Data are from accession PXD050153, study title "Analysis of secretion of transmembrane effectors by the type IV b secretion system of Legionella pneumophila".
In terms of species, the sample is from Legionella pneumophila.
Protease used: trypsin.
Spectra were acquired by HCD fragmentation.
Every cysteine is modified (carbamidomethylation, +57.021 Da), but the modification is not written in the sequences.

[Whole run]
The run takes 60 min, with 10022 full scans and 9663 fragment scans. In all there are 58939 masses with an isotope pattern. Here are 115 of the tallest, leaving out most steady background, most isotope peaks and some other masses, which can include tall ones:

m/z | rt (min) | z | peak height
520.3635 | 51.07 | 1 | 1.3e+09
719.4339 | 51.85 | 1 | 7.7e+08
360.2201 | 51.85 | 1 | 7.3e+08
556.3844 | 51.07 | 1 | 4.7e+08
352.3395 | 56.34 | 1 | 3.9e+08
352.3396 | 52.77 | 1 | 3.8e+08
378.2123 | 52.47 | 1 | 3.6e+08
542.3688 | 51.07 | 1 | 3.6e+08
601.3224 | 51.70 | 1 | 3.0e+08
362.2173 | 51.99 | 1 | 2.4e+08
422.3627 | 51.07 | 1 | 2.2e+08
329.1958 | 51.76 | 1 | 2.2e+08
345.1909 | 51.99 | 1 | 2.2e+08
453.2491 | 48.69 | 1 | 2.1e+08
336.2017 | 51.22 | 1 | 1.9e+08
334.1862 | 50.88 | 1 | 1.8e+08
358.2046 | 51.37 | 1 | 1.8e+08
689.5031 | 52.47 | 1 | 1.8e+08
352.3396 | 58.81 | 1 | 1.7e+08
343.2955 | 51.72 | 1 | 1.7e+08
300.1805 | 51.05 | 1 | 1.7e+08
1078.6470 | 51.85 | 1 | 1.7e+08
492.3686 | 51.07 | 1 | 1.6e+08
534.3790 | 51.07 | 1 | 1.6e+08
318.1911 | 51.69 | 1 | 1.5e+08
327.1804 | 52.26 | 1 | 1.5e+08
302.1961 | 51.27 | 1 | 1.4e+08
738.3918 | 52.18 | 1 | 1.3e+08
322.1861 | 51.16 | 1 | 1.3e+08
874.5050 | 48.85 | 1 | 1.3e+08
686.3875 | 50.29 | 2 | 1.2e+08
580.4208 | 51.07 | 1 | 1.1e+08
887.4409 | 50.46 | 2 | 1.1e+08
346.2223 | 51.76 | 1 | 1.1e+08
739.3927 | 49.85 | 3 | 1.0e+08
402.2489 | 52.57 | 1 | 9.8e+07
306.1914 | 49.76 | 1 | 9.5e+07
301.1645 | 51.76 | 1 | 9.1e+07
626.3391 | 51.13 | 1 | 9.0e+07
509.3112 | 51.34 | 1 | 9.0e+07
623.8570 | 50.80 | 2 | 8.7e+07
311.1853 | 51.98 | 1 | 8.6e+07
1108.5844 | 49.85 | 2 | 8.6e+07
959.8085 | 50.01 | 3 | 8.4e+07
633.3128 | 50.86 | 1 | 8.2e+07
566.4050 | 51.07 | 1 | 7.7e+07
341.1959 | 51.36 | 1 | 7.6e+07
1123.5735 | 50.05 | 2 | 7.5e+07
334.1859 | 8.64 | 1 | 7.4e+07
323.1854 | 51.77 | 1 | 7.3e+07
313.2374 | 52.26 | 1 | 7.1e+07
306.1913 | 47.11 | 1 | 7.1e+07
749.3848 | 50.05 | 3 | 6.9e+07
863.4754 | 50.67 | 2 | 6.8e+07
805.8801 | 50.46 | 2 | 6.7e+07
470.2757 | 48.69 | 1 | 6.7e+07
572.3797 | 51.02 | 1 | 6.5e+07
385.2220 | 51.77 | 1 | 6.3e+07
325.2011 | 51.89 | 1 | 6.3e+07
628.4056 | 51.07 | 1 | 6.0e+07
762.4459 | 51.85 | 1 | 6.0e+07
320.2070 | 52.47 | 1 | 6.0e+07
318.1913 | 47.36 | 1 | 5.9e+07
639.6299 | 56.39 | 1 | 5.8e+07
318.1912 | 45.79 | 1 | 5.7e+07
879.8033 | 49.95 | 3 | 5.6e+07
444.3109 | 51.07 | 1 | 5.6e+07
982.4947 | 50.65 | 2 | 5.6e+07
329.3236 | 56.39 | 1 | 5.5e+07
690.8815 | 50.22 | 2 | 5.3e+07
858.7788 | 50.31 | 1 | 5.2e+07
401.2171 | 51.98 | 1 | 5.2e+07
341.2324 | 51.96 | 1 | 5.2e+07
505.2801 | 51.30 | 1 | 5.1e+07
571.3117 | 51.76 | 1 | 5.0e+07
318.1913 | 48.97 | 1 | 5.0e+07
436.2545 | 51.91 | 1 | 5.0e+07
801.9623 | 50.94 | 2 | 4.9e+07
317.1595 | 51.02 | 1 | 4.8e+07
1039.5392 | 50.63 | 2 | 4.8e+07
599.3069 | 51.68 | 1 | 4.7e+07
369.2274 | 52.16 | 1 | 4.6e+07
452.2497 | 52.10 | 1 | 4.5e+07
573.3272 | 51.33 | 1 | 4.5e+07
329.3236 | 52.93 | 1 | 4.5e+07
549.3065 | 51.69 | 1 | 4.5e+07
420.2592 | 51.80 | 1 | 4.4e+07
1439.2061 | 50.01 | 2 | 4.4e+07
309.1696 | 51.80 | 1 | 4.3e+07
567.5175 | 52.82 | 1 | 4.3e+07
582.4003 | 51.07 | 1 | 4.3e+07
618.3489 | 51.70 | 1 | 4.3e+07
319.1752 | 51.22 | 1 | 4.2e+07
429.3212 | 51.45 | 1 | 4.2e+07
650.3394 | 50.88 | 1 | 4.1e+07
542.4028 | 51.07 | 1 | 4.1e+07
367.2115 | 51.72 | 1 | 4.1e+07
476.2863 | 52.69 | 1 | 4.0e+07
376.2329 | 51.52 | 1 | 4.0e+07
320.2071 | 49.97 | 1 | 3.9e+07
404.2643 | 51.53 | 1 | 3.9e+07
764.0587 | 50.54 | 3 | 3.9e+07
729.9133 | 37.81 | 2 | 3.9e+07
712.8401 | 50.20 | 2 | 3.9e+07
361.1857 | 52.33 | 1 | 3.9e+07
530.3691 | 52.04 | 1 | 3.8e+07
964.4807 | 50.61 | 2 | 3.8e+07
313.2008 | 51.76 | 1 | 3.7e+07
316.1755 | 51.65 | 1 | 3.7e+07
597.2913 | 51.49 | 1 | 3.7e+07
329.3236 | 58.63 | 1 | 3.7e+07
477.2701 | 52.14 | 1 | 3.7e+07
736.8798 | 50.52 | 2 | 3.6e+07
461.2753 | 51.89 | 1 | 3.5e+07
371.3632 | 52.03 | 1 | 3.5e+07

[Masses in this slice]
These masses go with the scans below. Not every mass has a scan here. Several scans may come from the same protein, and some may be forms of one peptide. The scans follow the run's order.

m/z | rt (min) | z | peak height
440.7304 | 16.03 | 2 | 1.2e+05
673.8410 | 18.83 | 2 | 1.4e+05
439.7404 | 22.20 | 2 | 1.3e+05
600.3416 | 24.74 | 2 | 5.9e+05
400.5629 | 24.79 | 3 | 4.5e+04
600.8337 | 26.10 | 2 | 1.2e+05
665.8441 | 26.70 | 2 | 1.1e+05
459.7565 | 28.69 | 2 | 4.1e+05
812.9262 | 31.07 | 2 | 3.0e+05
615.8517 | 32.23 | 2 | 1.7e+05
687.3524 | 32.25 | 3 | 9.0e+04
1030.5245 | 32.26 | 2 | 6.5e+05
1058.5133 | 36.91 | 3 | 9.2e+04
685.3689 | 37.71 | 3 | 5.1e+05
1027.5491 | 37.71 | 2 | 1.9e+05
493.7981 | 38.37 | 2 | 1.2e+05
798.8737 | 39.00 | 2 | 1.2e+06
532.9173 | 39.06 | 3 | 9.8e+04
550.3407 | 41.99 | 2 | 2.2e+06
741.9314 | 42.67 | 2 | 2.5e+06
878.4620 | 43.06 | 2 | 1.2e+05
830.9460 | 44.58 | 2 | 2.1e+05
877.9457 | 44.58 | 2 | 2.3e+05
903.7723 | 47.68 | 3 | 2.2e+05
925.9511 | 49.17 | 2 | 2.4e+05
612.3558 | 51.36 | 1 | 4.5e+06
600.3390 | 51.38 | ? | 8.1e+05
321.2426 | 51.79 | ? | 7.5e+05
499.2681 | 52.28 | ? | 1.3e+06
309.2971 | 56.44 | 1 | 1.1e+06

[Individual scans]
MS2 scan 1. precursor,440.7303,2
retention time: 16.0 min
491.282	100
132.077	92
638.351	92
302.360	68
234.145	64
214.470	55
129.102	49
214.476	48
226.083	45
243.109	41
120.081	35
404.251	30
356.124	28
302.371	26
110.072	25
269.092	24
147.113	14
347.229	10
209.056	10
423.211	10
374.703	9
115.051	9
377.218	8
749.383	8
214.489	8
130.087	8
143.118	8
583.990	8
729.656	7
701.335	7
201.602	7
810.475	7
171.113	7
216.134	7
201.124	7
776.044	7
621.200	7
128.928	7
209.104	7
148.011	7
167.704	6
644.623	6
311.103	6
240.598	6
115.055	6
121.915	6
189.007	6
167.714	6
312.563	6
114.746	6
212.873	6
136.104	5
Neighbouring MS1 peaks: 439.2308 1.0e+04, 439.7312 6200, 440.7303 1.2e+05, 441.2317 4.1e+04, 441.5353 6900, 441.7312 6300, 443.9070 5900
Peak identities: 120.081 -> immonium F, 129.102 -> y1-H2O, 130.087 -> y1-NH3, 143.118 -> int(GL-CO), 147.113 -> y1, 171.113 -> int(GL), 201.124 -> int(LS), 216.134 -> y2-H2O, 226.083 -> b2-NH3, 234.145 -> y2, 243.109 -> b2, 347.229 -> y3, 374.703 -> y7-H2O 2+, 404.251 -> y4, 491.282 -> y5, 638.351 -> y6, 749.383 -> y7-NH3
Match: NQFSGLSK, 99%
From: Lpg2884 family Dot/Icm T4SS effector (JBJ86_03875, A0AAN5PF52)

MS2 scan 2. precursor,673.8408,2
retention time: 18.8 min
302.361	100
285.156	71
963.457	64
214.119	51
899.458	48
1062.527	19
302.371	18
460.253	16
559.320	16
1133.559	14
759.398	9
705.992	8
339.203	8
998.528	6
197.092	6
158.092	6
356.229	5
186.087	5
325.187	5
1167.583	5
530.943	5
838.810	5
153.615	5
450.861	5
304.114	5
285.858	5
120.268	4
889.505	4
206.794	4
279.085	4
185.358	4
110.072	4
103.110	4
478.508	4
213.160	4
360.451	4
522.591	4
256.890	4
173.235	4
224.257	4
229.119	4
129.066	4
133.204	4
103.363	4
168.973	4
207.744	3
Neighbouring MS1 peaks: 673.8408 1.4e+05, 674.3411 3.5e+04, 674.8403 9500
Peak identities: 158.092 -> y1-NH3, 186.087 -> int(NA), 197.092 -> b2-NH3, 214.119 -> b2, 229.119 -> int(EV), 285.156 -> b3, 460.253 -> y4, 559.320 -> y5, 759.398 -> y7, 899.458 -> y9-CH4SO, 963.457 -> y9, 998.528 -> y10-CH4SO, 1062.527 -> y10, 1133.559 -> y11
Match: VNAVGM[Oxidation]AEVGVER, 99%
From: Phosphatase (JBJ86_01250, A0AAN5PFH2)

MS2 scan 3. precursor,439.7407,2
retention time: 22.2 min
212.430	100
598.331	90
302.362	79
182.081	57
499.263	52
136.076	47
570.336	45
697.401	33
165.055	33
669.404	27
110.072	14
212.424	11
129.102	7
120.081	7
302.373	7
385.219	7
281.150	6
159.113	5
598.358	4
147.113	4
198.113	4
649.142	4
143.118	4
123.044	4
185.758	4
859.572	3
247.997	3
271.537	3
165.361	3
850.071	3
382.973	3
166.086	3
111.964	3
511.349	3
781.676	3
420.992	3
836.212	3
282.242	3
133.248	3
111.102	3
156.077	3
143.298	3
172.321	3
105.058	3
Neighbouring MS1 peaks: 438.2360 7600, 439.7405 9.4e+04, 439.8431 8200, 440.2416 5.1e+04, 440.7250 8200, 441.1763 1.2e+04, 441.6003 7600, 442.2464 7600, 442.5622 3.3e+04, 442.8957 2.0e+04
Peak identities: 136.076 -> immonium Y, 182.081 -> y1, 281.150 -> y2, 385.219 -> b3, 499.263 -> b4, 570.336 -> a5, 598.331 -> b5, 669.404 -> a6, 697.401 -> b6
Match: RLDNVVY, 90%
From: Small ribosomal subunit protein uS4 (rpsD, Q5ZYL9)

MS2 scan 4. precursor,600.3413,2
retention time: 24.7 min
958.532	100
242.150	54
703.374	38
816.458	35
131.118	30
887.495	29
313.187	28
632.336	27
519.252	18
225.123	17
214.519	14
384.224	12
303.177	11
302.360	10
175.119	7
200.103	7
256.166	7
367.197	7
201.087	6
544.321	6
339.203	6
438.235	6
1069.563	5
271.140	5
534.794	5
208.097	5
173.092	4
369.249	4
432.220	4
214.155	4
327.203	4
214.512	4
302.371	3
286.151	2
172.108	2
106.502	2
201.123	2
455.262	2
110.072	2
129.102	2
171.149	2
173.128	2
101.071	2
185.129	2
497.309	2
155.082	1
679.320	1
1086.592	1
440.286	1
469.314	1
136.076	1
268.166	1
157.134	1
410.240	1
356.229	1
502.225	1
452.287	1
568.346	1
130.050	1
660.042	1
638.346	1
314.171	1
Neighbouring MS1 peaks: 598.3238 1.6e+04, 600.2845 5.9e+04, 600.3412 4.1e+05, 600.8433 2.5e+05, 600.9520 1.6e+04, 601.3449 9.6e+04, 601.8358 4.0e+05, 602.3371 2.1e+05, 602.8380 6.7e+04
Peak identities: 101.071 -> immonium Q, 157.134 -> int(AL-CO), 172.108 -> int(QA-CO), 173.128 -> int(LS-CO), 175.119 -> y1, 185.129 -> int(AL), 200.103 -> int(QA), 201.123 -> int(LS), 214.155 -> a2, 225.123 -> b2-NH3, 242.150 -> b2, 256.166 -> int(AAL), 271.140 -> int(QAA), 286.151 -> y2-NH3, 303.177 -> y2, 313.187 -> b3, 327.203 -> int(AALA), 356.229 -> a4, 367.197 -> b4-NH3, 369.249 -> int(ALAL), 384.224 -> b4, 432.220 -> y3, 469.314 -> a5, 497.309 -> b5, 502.225 -> y4-NH3, 519.252 -> y4, 534.794 -> y10-H2O 2+, 568.346 -> b6, 632.336 -> y5, 703.374 -> y6, 816.458 -> y7, 887.495 -> y8, 958.532 -> y9, 1069.563 -> y10-NH3, 1086.592 -> y10
Match: IQAALALSEQR, 99%
From: Small ribosomal subunit protein uS4 (rpsD, Q5ZYL9)

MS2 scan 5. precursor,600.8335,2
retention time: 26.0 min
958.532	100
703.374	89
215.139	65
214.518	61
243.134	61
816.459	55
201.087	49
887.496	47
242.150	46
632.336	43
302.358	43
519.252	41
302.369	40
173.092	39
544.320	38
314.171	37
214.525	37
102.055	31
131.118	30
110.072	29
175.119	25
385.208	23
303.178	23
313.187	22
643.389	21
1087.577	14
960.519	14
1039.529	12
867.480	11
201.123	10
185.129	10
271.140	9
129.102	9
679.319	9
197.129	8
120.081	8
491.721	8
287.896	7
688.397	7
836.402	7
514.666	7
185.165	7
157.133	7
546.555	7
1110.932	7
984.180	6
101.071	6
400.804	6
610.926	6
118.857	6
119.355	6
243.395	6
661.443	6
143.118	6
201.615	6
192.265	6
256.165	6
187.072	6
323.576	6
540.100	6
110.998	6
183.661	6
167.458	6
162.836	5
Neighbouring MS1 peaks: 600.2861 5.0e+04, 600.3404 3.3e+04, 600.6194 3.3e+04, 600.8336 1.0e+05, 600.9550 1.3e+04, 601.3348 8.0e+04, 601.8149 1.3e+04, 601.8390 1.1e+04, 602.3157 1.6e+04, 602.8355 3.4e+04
Compared with scan 4, this peptide measures about 0.98 Da heavier. The peaks in common include that scan's y1, y2, y4, y5, y6, y7, y8 and y9. Moved by the same mass: scan 4's b2 to 243.134, b3 to 314.171, b4 to 385.208, y10 to 1087.577.
Peak identities: 101.071 -> immonium Q, 102.055 -> immonium E, 157.133 -> int(AL-CO), 173.092 -> int(Q[Deamidated]A-CO), 175.119 -> y1, 185.129 -> int(AL), 201.087 -> int(Q[Deamidated]A), 201.123 -> int(LS), 215.139 -> a2, 243.134 -> b2, 256.165 -> int(AAL), 303.178 -> y2, 314.171 -> b3, 385.208 -> b4, 519.252 -> y4, 632.336 -> y5, 703.374 -> y6, 816.459 -> y7, 887.496 -> y8, 958.532 -> y9, 1087.577 -> y10
Match: IQ[Deamidated]AALALSEQR, 99%
From: Small ribosomal subunit protein uS4 (rpsD, Q5ZYL9)

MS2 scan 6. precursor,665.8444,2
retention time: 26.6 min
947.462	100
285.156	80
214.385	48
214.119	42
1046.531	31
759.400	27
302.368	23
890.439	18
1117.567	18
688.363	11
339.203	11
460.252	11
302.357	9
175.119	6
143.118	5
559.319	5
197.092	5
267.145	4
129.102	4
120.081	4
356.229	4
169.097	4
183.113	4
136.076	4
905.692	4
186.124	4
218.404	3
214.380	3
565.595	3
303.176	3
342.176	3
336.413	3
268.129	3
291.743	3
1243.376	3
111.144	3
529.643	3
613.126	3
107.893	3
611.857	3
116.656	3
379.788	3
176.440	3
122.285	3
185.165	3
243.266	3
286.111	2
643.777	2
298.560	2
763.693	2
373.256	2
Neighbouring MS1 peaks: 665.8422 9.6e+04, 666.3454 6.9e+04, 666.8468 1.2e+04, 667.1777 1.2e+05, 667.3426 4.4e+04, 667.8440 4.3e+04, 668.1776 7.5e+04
Relative to scan 2, this peptide measures about 15.99 Da lighter. Shared peaks include scan 2's b2, b3, y4, y5 and y7. Shifted by that mass: scan 2's y9 to 947.462, y10 to 1046.531, y11 to 1117.567.
Peak identities: 175.119 -> y1, 186.124 -> a2, 197.092 -> b2-NH3, 214.119 -> b2, 267.145 -> b3-H2O, 268.129 -> b3-NH3, 285.156 -> b3, 342.176 -> int(NAVG), 460.252 -> y4, 559.319 -> y5, 688.363 -> y6, 759.400 -> y7, 890.439 -> y8, 947.462 -> y9, 1046.531 -> y10, 1117.567 -> y11
Match: VNAVGMAEVGVER, 99%
From: Phosphatase (JBJ86_01250, A0AAN5PFH2)

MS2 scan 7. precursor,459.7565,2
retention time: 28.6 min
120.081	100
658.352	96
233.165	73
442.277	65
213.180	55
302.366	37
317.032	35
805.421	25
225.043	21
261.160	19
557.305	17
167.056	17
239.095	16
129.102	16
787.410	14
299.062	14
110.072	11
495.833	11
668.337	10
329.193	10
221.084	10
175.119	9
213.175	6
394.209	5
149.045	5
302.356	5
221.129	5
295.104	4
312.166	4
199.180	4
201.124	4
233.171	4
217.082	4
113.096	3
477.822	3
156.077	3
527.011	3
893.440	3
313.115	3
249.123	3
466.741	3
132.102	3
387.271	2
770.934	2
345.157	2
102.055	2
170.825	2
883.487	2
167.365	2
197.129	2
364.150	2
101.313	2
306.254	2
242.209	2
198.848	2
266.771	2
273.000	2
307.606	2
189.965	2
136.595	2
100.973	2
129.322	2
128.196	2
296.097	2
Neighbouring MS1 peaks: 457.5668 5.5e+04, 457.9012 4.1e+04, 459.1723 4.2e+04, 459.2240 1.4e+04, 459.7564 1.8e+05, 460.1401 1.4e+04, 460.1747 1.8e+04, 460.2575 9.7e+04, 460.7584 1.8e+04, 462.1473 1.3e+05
Peak identities: 120.081 -> immonium F, 175.119 -> y1, 217.082 -> int(TD), 221.129 -> int(FT-CO), 233.165 -> a2, 249.123 -> int(FT), 261.160 -> b2, 312.166 -> y3-NH3, 329.193 -> y3, 364.150 -> int(FTD), 394.209 -> y7-H2O 2+, 442.277 -> y4, 557.305 -> y5, 658.352 -> y6, 787.410 -> y7-H2O, 805.421 -> y7
Match: LFTDLGPR, 99%
From: Large ribosomal subunit protein bL17 (rplQ, Q5ZYL7)

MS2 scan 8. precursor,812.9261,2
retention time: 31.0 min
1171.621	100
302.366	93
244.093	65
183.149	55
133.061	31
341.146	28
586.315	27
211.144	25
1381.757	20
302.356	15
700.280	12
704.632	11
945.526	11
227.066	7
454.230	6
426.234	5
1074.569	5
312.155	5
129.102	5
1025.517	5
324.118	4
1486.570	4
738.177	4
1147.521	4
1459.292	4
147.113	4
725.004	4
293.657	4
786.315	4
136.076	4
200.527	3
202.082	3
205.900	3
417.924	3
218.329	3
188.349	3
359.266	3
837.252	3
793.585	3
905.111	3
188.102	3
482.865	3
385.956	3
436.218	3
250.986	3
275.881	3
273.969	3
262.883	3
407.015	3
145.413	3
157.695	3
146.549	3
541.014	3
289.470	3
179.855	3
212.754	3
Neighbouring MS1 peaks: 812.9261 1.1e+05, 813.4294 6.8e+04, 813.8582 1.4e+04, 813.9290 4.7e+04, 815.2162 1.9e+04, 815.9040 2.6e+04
Peak identities: 129.102 -> y1-H2O, 147.113 -> y1, 183.149 -> int(PL-CO), 211.144 -> int(PL), 227.066 -> b2-NH3, 244.093 -> b2, 324.118 -> b3-NH3, 341.146 -> b3, 359.266 -> y3, 426.234 -> a4, 436.218 -> b4-H2O, 454.230 -> b4, 586.315 -> y10 2+, 700.280 -> int(PEENTE), 945.526 -> y8, 1074.569 -> y9, 1171.621 -> y10, 1381.757 -> y12
Match: DQPLPEENTEILVK, 99%
From: Microtubule-binding protein (JBJ86_07520, A0AAN5PFR1)

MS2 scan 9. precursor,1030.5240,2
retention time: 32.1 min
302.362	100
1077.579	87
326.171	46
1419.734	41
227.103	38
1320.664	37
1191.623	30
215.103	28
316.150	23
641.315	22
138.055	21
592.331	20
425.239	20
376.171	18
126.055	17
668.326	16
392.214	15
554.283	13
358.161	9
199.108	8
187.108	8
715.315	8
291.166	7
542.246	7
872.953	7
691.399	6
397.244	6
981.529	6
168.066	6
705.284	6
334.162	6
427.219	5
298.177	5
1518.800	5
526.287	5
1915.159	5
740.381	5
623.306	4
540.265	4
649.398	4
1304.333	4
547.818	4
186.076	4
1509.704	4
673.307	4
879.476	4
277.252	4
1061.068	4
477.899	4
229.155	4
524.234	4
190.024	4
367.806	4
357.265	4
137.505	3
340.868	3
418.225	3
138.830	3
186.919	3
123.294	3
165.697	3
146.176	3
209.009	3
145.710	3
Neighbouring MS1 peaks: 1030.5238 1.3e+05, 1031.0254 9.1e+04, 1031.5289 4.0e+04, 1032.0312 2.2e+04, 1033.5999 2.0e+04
Peak identities: 187.108 -> a2, 199.108 -> int(TP), 215.103 -> b2, 227.103 -> int(PE), 291.166 -> y3, 298.177 -> int(VTP), 316.150 -> b3, 326.171 -> int(PEV), 392.214 -> y4, 425.239 -> int(PEVV), 427.219 -> int(VTPE), 524.234 -> b5-H2O, 542.246 -> b5, 554.283 -> int(PEVVE), 592.331 -> y6, 623.306 -> b6-H2O, 641.315 -> b6, 668.326 -> int(PEVVEN), 691.399 -> y7, 740.381 -> b7, 872.953 -> y17 2+, 879.476 -> y9, 1077.579 -> y11, 1191.623 -> y12, 1320.664 -> y13, 1419.734 -> y14, 1518.800 -> y15
Match: DVTPEVVENPTSTVSLTGSK, 99%
From: Lpg2884 family Dot/Icm T4SS effector (JBJ86_03875, A0AAN5PF52)

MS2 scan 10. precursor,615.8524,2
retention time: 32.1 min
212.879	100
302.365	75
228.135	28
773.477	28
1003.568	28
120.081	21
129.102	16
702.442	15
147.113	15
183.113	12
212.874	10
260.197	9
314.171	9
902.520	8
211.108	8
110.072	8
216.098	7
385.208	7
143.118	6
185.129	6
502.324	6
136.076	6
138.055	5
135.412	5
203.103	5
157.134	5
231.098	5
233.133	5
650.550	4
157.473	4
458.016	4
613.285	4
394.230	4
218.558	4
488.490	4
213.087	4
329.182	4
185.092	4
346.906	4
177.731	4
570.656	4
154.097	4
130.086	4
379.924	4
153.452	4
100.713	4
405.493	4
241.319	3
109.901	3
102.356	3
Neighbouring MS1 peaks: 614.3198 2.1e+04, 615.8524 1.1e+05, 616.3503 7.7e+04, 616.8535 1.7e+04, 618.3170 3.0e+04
Peak identities: 129.102 -> y1-H2O, 130.086 -> y1-NH3, 147.113 -> y1, 211.108 -> b2-NH3, 228.135 -> b2, 260.197 -> y2, 329.182 -> b3, 502.324 -> y4, 613.285 -> b6-NH3, 702.442 -> y6, 773.477 -> y7, 902.520 -> y8, 1003.568 -> y9
Match: LNTEATVELLK, 99%
From: 2,4-dienoyl-CoA reductase FadH (fadH, A0A378K7I1)

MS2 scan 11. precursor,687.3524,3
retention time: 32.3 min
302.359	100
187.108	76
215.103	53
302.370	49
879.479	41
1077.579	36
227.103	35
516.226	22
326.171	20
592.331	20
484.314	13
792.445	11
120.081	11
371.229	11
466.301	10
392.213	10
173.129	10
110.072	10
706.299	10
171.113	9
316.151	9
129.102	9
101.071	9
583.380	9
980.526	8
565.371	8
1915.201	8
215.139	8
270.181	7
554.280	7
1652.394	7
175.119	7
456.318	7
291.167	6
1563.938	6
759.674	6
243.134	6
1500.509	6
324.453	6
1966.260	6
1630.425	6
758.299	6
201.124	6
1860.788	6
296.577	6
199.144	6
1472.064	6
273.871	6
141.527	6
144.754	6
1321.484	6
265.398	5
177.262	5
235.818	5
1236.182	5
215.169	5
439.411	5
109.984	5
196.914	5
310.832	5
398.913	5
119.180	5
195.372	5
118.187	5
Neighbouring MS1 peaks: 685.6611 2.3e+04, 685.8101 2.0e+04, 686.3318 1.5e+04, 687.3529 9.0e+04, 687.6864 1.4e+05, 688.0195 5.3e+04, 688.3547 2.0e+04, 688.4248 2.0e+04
The same neutral mass as scan 9, at another charge and at about the same time. Recurring here: that scan's b2, b3, y3, y4, y6, y9 and y11.
Peak identities: 129.102 -> y1-H2O, 187.108 -> a2, 215.103 -> b2, 291.167 -> y3, 316.151 -> b3, 326.171 -> int(PEV), 392.213 -> y4, 554.280 -> int(PEVVE), 592.331 -> y6, 792.445 -> y8, 879.479 -> y9, 980.526 -> y10, 1077.579 -> y11
Match: DVTPEVVENPTSTVSLTGSK, 90%
From: Lpg2884 family Dot/Icm T4SS effector (JBJ86_03875, A0AAN5PF52)

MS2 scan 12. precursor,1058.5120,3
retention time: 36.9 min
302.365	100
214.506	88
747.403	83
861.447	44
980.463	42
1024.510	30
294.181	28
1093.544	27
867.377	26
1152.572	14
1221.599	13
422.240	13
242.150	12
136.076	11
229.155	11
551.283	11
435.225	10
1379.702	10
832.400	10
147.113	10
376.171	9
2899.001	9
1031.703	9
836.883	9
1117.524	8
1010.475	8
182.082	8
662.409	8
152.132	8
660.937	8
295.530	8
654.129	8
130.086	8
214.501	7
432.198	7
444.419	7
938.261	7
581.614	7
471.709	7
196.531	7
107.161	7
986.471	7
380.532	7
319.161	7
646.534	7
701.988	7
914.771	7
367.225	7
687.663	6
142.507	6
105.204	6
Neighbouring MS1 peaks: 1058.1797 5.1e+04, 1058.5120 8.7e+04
Peak identities: 130.086 -> y1-NH3, 136.076 -> immonium Y, 147.113 -> y1, 242.150 -> int(LQ), 294.181 -> y2, 422.240 -> y3, 432.198 -> b4-H2O, 551.283 -> y4, 747.403 -> y6, 832.400 -> b15 2+, 861.447 -> y7, 867.377 -> b8, 980.463 -> b9, 1010.475 -> b18 2+, 1024.510 -> y8, 1093.544 -> b10, 1152.572 -> y9, 1221.599 -> b11, 1379.702 -> y11
Match: SQHPM[Oxidation]AQAILQQANEENIQYNPVEQFK at M+2, 98%
From: P-type Zn(2+) transporter (cadA1, Q8RNN5)

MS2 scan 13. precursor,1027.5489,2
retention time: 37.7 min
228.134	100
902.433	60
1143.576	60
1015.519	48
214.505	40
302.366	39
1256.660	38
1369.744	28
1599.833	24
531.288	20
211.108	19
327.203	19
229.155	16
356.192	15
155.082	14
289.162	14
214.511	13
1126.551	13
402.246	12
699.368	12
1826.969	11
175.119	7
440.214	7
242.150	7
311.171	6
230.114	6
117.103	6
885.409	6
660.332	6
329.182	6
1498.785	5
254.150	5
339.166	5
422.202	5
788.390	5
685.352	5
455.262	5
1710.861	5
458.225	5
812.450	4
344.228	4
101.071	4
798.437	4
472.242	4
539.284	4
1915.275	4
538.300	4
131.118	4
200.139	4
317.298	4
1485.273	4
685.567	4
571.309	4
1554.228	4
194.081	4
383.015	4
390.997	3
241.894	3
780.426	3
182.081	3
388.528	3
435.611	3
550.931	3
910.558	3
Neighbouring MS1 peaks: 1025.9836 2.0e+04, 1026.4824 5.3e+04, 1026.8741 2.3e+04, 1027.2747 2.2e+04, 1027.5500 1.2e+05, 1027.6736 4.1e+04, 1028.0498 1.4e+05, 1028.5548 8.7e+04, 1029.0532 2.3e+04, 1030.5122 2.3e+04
Peak identities: 101.071 -> immonium Q, 175.119 -> y1, 200.139 -> a2, 211.108 -> b2-NH3, 228.134 -> b2, 230.114 -> int(QT), 242.150 -> int(LQ), 289.162 -> y2, 311.171 -> int(VQT-H2O), 327.203 -> b3, 329.182 -> int(VQT), 356.192 -> int(QVQ), 402.246 -> y3, 455.262 -> b4, 458.225 -> int(VQTE), 472.242 -> int(QTEL), 531.288 -> y4, 538.300 -> b5-H2O, 539.284 -> b5-NH3, 660.332 -> y5, 685.352 -> b6, 780.426 -> b7-H2O, 788.390 -> y6, 798.437 -> b7, 885.409 -> y7-NH3, 902.433 -> y7, 1015.519 -> y8, 1126.551 -> y9-NH3, 1143.576 -> y9, 1256.660 -> y10, 1369.744 -> y11, 1498.785 -> y12, 1599.833 -> y13, 1710.861 -> y14-NH3, 1826.969 -> y15
Match: VQVQTELLQINQEELNR, 99%
From: Microtubule-binding protein (JBJ86_07520, A0AAN5PFR1)

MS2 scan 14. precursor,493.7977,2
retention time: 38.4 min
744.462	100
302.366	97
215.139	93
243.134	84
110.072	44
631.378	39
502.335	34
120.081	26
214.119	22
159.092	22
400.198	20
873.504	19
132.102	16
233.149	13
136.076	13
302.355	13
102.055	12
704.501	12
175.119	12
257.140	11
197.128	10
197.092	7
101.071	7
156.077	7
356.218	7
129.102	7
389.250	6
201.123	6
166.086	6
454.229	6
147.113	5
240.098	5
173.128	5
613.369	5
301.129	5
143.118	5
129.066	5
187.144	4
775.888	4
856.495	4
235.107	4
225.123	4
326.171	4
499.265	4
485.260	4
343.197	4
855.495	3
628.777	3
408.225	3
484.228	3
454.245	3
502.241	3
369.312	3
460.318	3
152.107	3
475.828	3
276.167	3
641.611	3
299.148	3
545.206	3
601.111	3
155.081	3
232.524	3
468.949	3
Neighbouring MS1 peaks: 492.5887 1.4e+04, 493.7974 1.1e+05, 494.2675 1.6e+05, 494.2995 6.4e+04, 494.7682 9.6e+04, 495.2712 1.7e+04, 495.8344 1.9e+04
Peak identities: 102.055 -> immonium E, 175.119 -> y1, 215.139 -> a2, 225.123 -> b2-H2O, 243.134 -> b2, 276.167 -> y2, 356.218 -> b3, 389.250 -> y3, 485.260 -> b4, 502.335 -> y4, 613.369 -> y5-H2O, 631.378 -> y5, 744.462 -> y6, 855.495 -> y7-H2O, 856.495 -> y7-H2O M+1, 873.504 -> y7
Match: LELELLTR, 99%
From: RNA-binding transcriptional accessory protein (JBJ86_04130, A0AAN5T035)

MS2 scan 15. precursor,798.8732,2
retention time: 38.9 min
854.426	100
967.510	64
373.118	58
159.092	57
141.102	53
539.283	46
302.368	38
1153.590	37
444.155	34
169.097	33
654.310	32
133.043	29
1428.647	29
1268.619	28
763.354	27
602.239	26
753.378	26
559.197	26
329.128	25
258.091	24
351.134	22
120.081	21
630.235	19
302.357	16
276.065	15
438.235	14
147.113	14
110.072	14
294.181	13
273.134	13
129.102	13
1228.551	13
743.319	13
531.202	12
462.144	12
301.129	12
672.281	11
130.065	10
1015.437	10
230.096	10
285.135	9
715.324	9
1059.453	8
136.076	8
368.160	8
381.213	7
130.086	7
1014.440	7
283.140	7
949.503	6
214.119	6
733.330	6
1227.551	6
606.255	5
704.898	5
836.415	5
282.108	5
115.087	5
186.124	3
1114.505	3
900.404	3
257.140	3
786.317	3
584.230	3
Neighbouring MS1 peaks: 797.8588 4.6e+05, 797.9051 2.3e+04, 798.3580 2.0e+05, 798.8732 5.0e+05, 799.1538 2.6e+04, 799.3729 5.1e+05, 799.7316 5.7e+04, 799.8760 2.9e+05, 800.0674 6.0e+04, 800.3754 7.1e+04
Peak identities: 120.081 -> immonium F, 129.102 -> y1-H2O, 130.086 -> y1-NH3, 133.043 -> immonium C(cam), 141.102 -> a2, 147.113 -> y1, 159.092 -> immonium W, 169.097 -> b2, 230.096 -> int(PC-CO), 258.091 -> int(PC), 276.065 -> int(CD), 294.181 -> y2, 301.129 -> a3, 329.128 -> b3, 373.118 -> int(PCD), 381.213 -> y3, 438.235 -> y4, 444.155 -> b4, 462.144 -> int(CDW), 539.283 -> y5, 559.197 -> int(PCDW), 602.239 -> a5, 630.235 -> b5, 654.310 -> y6, 672.281 -> int(PCDWI), 715.324 -> a6, 743.319 -> b6, 753.378 -> y7, 763.354 -> y13 2+, 836.415 -> y8-H2O, 854.426 -> y8, 949.503 -> y9-H2O, 967.510 -> y9, 1153.590 -> y10, 1268.619 -> y11, 1428.647 -> y12
Match: APCDWITVDTGSFK, 99%
From: Small ribosomal subunit protein uS4 (rpsD, Q5ZYL9)

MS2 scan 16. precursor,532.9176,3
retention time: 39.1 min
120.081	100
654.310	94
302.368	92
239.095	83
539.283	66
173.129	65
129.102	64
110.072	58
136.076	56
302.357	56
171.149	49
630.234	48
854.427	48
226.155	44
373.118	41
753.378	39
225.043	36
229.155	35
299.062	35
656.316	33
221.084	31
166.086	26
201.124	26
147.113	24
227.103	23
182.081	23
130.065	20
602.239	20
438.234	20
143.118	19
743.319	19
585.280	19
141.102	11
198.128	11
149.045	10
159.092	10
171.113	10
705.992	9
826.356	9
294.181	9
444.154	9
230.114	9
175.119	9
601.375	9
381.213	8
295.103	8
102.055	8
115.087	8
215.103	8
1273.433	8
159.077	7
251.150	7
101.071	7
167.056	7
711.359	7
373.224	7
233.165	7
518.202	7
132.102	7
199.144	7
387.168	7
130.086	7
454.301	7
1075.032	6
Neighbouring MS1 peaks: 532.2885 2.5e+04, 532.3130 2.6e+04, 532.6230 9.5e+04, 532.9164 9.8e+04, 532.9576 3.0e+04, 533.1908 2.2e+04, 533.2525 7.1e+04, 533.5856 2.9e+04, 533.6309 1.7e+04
Same neutral mass as scan 15, in a different charge state and at about the same time. Shared peaks include that scan's y1, y2, y3, y4, y5, y6, y7 and y8.
Peak identities: 120.081 -> immonium F, 129.102 -> y1-H2O, 130.086 -> y1-NH3, 141.102 -> a2, 147.113 -> y1, 159.092 -> immonium W, 294.181 -> y2, 373.118 -> int(PCD), 381.213 -> y3, 438.234 -> y4, 444.154 -> b4, 539.283 -> y5, 602.239 -> a5, 630.234 -> b5, 654.310 -> y6, 743.319 -> b6, 753.378 -> y7, 826.356 -> b7-H2O, 854.427 -> y8
Match: APCDWITVDTGSFK, 99%
From: Small ribosomal subunit protein uS4 (rpsD, Q5ZYL9)

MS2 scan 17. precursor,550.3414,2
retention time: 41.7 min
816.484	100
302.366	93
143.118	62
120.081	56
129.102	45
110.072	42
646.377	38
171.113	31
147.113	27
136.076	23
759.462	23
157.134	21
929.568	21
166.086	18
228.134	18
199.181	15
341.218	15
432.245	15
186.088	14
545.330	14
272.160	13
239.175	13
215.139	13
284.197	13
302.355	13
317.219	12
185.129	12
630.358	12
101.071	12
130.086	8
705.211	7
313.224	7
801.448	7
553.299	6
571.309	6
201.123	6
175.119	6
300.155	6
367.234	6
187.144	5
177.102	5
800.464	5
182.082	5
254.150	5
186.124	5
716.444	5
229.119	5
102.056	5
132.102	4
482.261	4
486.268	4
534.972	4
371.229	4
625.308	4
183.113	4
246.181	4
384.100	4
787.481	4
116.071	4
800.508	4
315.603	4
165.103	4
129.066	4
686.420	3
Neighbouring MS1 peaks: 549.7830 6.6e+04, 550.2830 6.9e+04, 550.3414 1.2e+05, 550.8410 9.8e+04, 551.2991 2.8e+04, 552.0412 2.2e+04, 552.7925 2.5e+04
Peak identities: 129.102 -> y1-H2O, 130.086 -> y1-NH3, 143.118 -> a2, 147.113 -> y1, 171.113 -> b2, 246.181 -> y2, 254.150 -> int(GLT-H2O), 272.160 -> int(GLT), 284.197 -> b3, 300.155 -> int(LDA), 313.224 -> a4, 317.219 -> y3, 341.218 -> b4, 371.229 -> y7-H2O 2+, 432.245 -> y4, 545.330 -> y5, 646.377 -> y6, 759.462 -> y7, 816.484 -> y8, 929.568 -> y9
Match: GLIGLTLDAVK, 99%
From: Lpg2884 family Dot/Icm T4SS effector (JBJ86_03875, A0AAN5PF52)

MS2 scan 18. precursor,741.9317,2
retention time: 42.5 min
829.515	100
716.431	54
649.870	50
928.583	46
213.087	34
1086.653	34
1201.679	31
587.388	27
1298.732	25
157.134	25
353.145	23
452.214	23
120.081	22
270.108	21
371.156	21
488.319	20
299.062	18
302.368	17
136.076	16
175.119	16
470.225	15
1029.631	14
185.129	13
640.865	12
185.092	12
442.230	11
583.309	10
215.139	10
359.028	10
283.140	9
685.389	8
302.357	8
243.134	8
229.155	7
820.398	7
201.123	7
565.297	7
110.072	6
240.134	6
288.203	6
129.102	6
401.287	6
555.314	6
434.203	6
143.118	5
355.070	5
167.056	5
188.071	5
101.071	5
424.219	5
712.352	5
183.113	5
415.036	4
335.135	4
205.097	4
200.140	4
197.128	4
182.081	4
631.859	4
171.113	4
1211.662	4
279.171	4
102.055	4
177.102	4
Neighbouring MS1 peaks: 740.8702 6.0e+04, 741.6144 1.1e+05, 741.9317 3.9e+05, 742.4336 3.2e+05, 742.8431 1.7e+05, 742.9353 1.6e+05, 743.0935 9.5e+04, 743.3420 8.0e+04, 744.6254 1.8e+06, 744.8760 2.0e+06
Peak identities: 102.055 -> immonium E, 157.134 -> a2, 175.119 -> y1, 183.113 -> int(TV-H2O), 185.092 -> int(PD-CO), 185.129 -> b2, 201.123 -> int(TV), 213.087 -> int(PD), 215.139 -> int(LE-CO), 243.134 -> int(LE), 270.108 -> int(PDG), 288.203 -> y2, 371.156 -> int(PDGT), 401.287 -> y3, 470.225 -> int(PDGTV), 488.319 -> y4, 583.309 -> int(PDGTVL), 587.388 -> y5, 640.865 -> y12-H2O 2+, 649.870 -> y12 2+, 685.389 -> y13 2+, 716.431 -> y6, 829.515 -> y7, 928.583 -> y8, 1029.631 -> y9, 1086.653 -> y10, 1201.679 -> y11, 1298.732 -> y12
Match: LAPDGTVLEVSLIR, 99%
From: TolA colicin import membrane protein (tolA, Q5ZV68)

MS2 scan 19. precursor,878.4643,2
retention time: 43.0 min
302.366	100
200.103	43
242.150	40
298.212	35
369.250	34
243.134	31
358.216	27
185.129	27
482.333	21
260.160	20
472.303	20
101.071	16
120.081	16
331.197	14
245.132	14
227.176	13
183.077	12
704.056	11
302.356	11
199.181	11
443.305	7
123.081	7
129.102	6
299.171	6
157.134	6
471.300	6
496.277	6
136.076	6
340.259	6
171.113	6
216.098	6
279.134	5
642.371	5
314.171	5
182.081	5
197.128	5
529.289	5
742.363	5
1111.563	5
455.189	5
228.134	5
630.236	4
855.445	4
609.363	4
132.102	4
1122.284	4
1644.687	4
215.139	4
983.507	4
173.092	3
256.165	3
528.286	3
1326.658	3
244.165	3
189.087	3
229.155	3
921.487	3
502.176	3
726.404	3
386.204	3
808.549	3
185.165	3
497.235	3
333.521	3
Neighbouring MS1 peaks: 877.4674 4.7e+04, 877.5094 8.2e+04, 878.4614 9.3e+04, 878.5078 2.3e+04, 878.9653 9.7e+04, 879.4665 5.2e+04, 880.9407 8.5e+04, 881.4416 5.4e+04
Peak identities: 101.071 -> immonium Q, 132.102 -> y1, 157.134 -> a2, 185.129 -> b2, 242.150 -> y2-H2O, 243.134 -> y2-NH3, 260.160 -> y2, 298.212 -> b3, 299.171 -> int(QVA), 314.171 -> y3-NH3, 331.197 -> y3, 369.250 -> b4, 386.204 -> int(SQVA), 482.333 -> b5, 502.176 -> int(DEEQ), 726.404 -> b7, 855.445 -> b8, 983.507 -> b9, 1111.563 -> b10, 1326.658 -> b12
Match: ALLALDEEQQSQVAQL, 99%
From: Probable chromosome-partitioning protein ParB (spo0J_2, A0A378KGY6)

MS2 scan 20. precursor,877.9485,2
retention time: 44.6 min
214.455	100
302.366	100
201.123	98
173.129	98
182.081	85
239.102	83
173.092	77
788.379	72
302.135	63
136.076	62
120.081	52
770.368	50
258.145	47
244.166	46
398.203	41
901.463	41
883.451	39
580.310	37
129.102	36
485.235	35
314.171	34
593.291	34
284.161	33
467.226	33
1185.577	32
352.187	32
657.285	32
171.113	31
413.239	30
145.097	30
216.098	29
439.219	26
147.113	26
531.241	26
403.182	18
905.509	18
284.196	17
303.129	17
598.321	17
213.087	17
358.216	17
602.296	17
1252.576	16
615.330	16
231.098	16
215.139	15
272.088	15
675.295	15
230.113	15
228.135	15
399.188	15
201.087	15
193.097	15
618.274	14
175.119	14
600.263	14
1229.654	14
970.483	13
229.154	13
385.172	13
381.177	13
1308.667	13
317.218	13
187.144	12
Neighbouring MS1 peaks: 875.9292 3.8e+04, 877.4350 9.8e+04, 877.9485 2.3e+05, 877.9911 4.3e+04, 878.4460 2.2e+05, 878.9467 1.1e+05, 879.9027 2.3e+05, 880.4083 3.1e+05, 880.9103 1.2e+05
Peak identities: 136.076 -> immonium Y, 145.097 -> a2, 173.092 -> b2, 182.081 -> y1, 239.102 -> y2, 258.145 -> int(SGI), 284.196 -> int(GIL), 302.135 -> b3, 303.129 -> int(SNT), 352.187 -> y3, 385.172 -> b4-H2O, 403.182 -> b4, 439.219 -> y4, 531.241 -> b5, 600.263 -> b6-H2O, 618.274 -> b6, 657.285 -> b7-H2O, 675.295 -> b7, 770.368 -> b8-H2O, 788.379 -> b8, 883.451 -> b9-H2O, 901.463 -> b9, 970.483 -> b10-H2O, 1185.577 -> b12-H2O
Match: TAETQSGILSNTLSIGY, 99%
From: Phosphatase (JBJ86_01250, A0AAN5PFH2)

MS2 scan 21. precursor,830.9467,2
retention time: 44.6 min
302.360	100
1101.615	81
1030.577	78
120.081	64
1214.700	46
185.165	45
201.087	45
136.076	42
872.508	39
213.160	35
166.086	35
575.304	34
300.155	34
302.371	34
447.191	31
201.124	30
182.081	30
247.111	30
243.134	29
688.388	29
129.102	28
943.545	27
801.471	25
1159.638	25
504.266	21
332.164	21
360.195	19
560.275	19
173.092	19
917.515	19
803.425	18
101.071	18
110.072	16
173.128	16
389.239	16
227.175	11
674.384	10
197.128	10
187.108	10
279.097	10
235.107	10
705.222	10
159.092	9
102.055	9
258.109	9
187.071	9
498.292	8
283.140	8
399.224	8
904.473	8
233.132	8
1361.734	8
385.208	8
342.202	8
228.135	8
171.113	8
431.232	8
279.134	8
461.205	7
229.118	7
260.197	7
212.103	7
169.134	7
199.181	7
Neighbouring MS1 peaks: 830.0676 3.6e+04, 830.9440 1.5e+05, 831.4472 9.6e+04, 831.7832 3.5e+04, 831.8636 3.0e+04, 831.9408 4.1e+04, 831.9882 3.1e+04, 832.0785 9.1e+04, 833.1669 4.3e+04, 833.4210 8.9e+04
Peak identities: 102.055 -> immonium E, 129.102 -> y1-H2O, 173.092 -> a2, 201.087 -> b2, 260.197 -> y2, 300.155 -> b3, 332.164 -> int(M[Oxidation]LA), 360.195 -> int(VM[Oxidation]L), 389.239 -> y3, 431.232 -> int(VM[Oxidation]LA), 447.191 -> b4, 504.266 -> y4, 560.275 -> b5, 575.304 -> y5, 688.388 -> y6, 801.471 -> y7, 872.508 -> y8, 943.545 -> y9, 1030.577 -> y10, 1101.615 -> y11, 1214.700 -> y12, 1361.734 -> y13
Match: AEVM[Oxidation]LASAAIIADELK, 99%
From: RNA-binding transcriptional accessory protein (JBJ86_04130, A0AAN5T035)

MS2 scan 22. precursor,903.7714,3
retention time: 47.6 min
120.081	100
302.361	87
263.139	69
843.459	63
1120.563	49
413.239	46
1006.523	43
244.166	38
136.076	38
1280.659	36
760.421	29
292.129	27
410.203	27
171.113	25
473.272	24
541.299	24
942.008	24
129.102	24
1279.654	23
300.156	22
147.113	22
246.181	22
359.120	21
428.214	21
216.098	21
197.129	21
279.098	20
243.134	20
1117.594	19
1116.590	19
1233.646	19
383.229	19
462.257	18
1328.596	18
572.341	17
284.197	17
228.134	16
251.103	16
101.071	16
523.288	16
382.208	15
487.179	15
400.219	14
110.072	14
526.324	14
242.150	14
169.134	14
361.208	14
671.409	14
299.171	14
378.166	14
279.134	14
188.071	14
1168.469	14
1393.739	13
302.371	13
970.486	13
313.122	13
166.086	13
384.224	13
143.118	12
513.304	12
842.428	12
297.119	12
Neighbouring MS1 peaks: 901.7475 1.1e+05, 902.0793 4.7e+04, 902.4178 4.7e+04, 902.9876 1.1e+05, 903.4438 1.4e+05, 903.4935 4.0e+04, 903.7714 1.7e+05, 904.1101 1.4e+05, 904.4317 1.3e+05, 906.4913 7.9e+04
Peak identities: 101.071 -> immonium Q, 120.081 -> immonium F, 129.102 -> y1-H2O, 136.076 -> immonium Y, 147.113 -> y1, 228.134 -> y5-H2O 2+, 244.166 -> y2, 284.197 -> int(GLI), 297.119 -> b4-H2O, 299.171 -> int(AGGL), 359.120 -> int(GGED), 384.224 -> y4-H2O, 400.219 -> a5, 410.203 -> b5-H2O, 428.214 -> b5, 473.272 -> y5, 513.304 -> a6, 523.288 -> b6-H2O, 541.299 -> b6, 572.341 -> y6, 671.409 -> y7, 842.428 -> b9, 843.459 -> y9, 970.486 -> b10, 1006.523 -> y10, 1120.563 -> y11, 1233.646 -> y12, 1328.596 -> b14
Match: EAGGLISDVQGGEDFLNYGDVVAGTPK at M+1, 95%
From: Inositol-1-monophosphatase (C3928_08785, A0A2S6EYC7)

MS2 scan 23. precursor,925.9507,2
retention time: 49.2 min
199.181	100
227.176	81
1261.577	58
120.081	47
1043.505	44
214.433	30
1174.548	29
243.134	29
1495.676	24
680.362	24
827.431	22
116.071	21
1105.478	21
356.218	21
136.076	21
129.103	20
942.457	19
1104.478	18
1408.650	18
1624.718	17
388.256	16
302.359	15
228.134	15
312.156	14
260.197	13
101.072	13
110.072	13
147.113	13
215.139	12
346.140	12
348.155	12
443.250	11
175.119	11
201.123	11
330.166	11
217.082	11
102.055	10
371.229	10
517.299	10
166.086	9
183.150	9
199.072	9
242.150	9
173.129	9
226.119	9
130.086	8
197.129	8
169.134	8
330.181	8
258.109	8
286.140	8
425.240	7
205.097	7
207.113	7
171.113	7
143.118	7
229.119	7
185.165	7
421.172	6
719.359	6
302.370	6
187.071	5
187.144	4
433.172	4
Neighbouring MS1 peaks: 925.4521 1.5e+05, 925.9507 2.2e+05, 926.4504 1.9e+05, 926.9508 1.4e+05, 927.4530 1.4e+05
Peak identities: 101.072 -> immonium Q, 102.055 -> immonium E, 120.081 -> immonium F, 129.103 -> y1-H2O, 130.086 -> y1-NH3, 136.076 -> immonium Y, 147.113 -> y1, 199.072 -> int(ES-H2O), 199.181 -> a2, 215.139 -> int(LE-CO), 217.082 -> int(ES), 227.176 -> b2, 242.150 -> int(QL), 243.134 -> int(LE), 258.109 -> int(EQ), 260.197 -> y2, 312.156 -> int(LES-H2O), 330.166 -> int(LES), 356.218 -> b3, 371.229 -> y3-NH3, 388.256 -> y3, 421.172 -> int(YEQ), 425.240 -> b4-H2O, 443.250 -> b4, 517.299 -> y4, 680.362 -> y5, 827.431 -> y6, 942.457 -> y7, 1043.505 -> y8, 1174.548 -> y9, 1261.577 -> y10, 1408.650 -> y11, 1495.676 -> y12, 1624.718 -> y13
Match: ILESFSMTDFYEQLK, 99%
From: Phosphatase (JBJ86_01250, A0AAN5PFH2)

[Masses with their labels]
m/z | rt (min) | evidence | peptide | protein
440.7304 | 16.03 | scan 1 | NQFSGLSK | Lpg2884 family Dot/Icm T4SS effector (A0AAN5PF52)
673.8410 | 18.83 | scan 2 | VNAVGM[Oxidation]AEVGVER | Phosphatase (A0AAN5PFH2)
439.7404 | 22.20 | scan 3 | RLDNVVY | rpsD
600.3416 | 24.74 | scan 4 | IQAALALSEQR | rpsD
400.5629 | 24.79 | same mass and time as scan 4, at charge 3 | IQAALALSEQR | rpsD
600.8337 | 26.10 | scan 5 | IQ[Deamidated]AALALSEQR | rpsD
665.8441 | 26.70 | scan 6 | VNAVGMAEVGVER | Phosphatase (A0AAN5PFH2)
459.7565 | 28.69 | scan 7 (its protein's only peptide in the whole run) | LFTDLGPR | rplQ (rests on one peptide)
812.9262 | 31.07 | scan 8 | DQPLPEENTEILVK | Microtubule-binding protein (A0AAN5PFR1)
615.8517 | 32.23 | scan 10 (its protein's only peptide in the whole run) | LNTEATVELLK | fadH (rests on one peptide)
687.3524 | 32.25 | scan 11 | DVTPEVVENPTSTVSLTGSK | Lpg2884 family Dot/Icm T4SS effector (A0AAN5PF52)
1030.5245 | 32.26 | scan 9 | DVTPEVVENPTSTVSLTGSK | Lpg2884 family Dot/Icm T4SS effector (A0AAN5PF52)
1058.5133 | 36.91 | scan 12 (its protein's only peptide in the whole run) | SQHPM[Oxidation]AQAILQQANEENIQYNPVEQFK at M+2 | cadA1 (rests on one peptide)
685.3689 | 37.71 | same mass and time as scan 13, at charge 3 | VQVQTELLQINQEELNR | Microtubule-binding protein (A0AAN5PFR1)
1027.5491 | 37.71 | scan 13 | VQVQTELLQINQEELNR | Microtubule-binding protein (A0AAN5PFR1)
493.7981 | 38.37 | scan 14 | LELELLTR | RNA-binding transcriptional accessory protein (A0AAN5T035)
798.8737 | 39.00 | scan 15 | APCDWITVDTGSFK | rpsD
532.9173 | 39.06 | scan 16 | APCDWITVDTGSFK | rpsD
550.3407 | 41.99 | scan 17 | GLIGLTLDAVK | Lpg2884 family Dot/Icm T4SS effector (A0AAN5PF52)
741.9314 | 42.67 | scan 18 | LAPDGTVLEVSLIR | tolA
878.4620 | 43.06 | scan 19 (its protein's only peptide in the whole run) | ALLALDEEQQSQVAQL | Probable chromosome-partitioning protein ParB (A0A378KGY6) (rests on one peptide)
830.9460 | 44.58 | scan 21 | AEVM[Oxidation]LASAAIIADELK | RNA-binding transcriptional accessory protein (A0AAN5T035)
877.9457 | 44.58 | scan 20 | TAETQSGILSNTLSIGY | Phosphatase (A0AAN5PFH2)
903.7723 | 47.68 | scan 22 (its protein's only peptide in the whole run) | EAGGLISDVQGGEDFLNYGDVVAGTPK at M+1 | Inositol-1-monophosphatase (A0A2S6EYC7) (rests on one peptide)
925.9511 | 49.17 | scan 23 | ILESFSMTDFYEQLK | Phosphatase (A0AAN5PFH2)
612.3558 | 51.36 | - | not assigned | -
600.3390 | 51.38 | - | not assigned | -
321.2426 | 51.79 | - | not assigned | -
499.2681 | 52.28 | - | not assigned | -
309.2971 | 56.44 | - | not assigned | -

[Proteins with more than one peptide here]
- Scans 1, 9, 11 and 17: 3 peptides of Lpg2884 family Dot/Icm T4SS effector (JBJ86_03875, A0AAN5PF52). These scans cover residues 50-60, 187-194 and 226-245 of its 245 residues.
- Scans 2, 6, 20 and 23: 3 peptides of Phosphatase (JBJ86_01250, A0AAN5PFH2). These scans cover residues 4-16, 101-115 and 172-188 of its 278 residues.
- Scans 3, 4, 5, 15 and 16: 3 peptides of Small ribosomal subunit protein uS4 (rpsD, Q5ZYL9). These scans cover residues 97-103 and 155-179 of its 206 residues.
- Scans 8 and 13: 2 peptides of Microtubule-binding protein (JBJ86_07520, A0AAN5PFR1). These scans cover residues 21-34 and 222-238 of its 405 residues.
- Scans 14 and 21: 2 peptides of RNA-binding transcriptional accessory protein (JBJ86_04130, A0AAN5T035). These scans cover residues 2-17 and 288-295 of its 789 residues.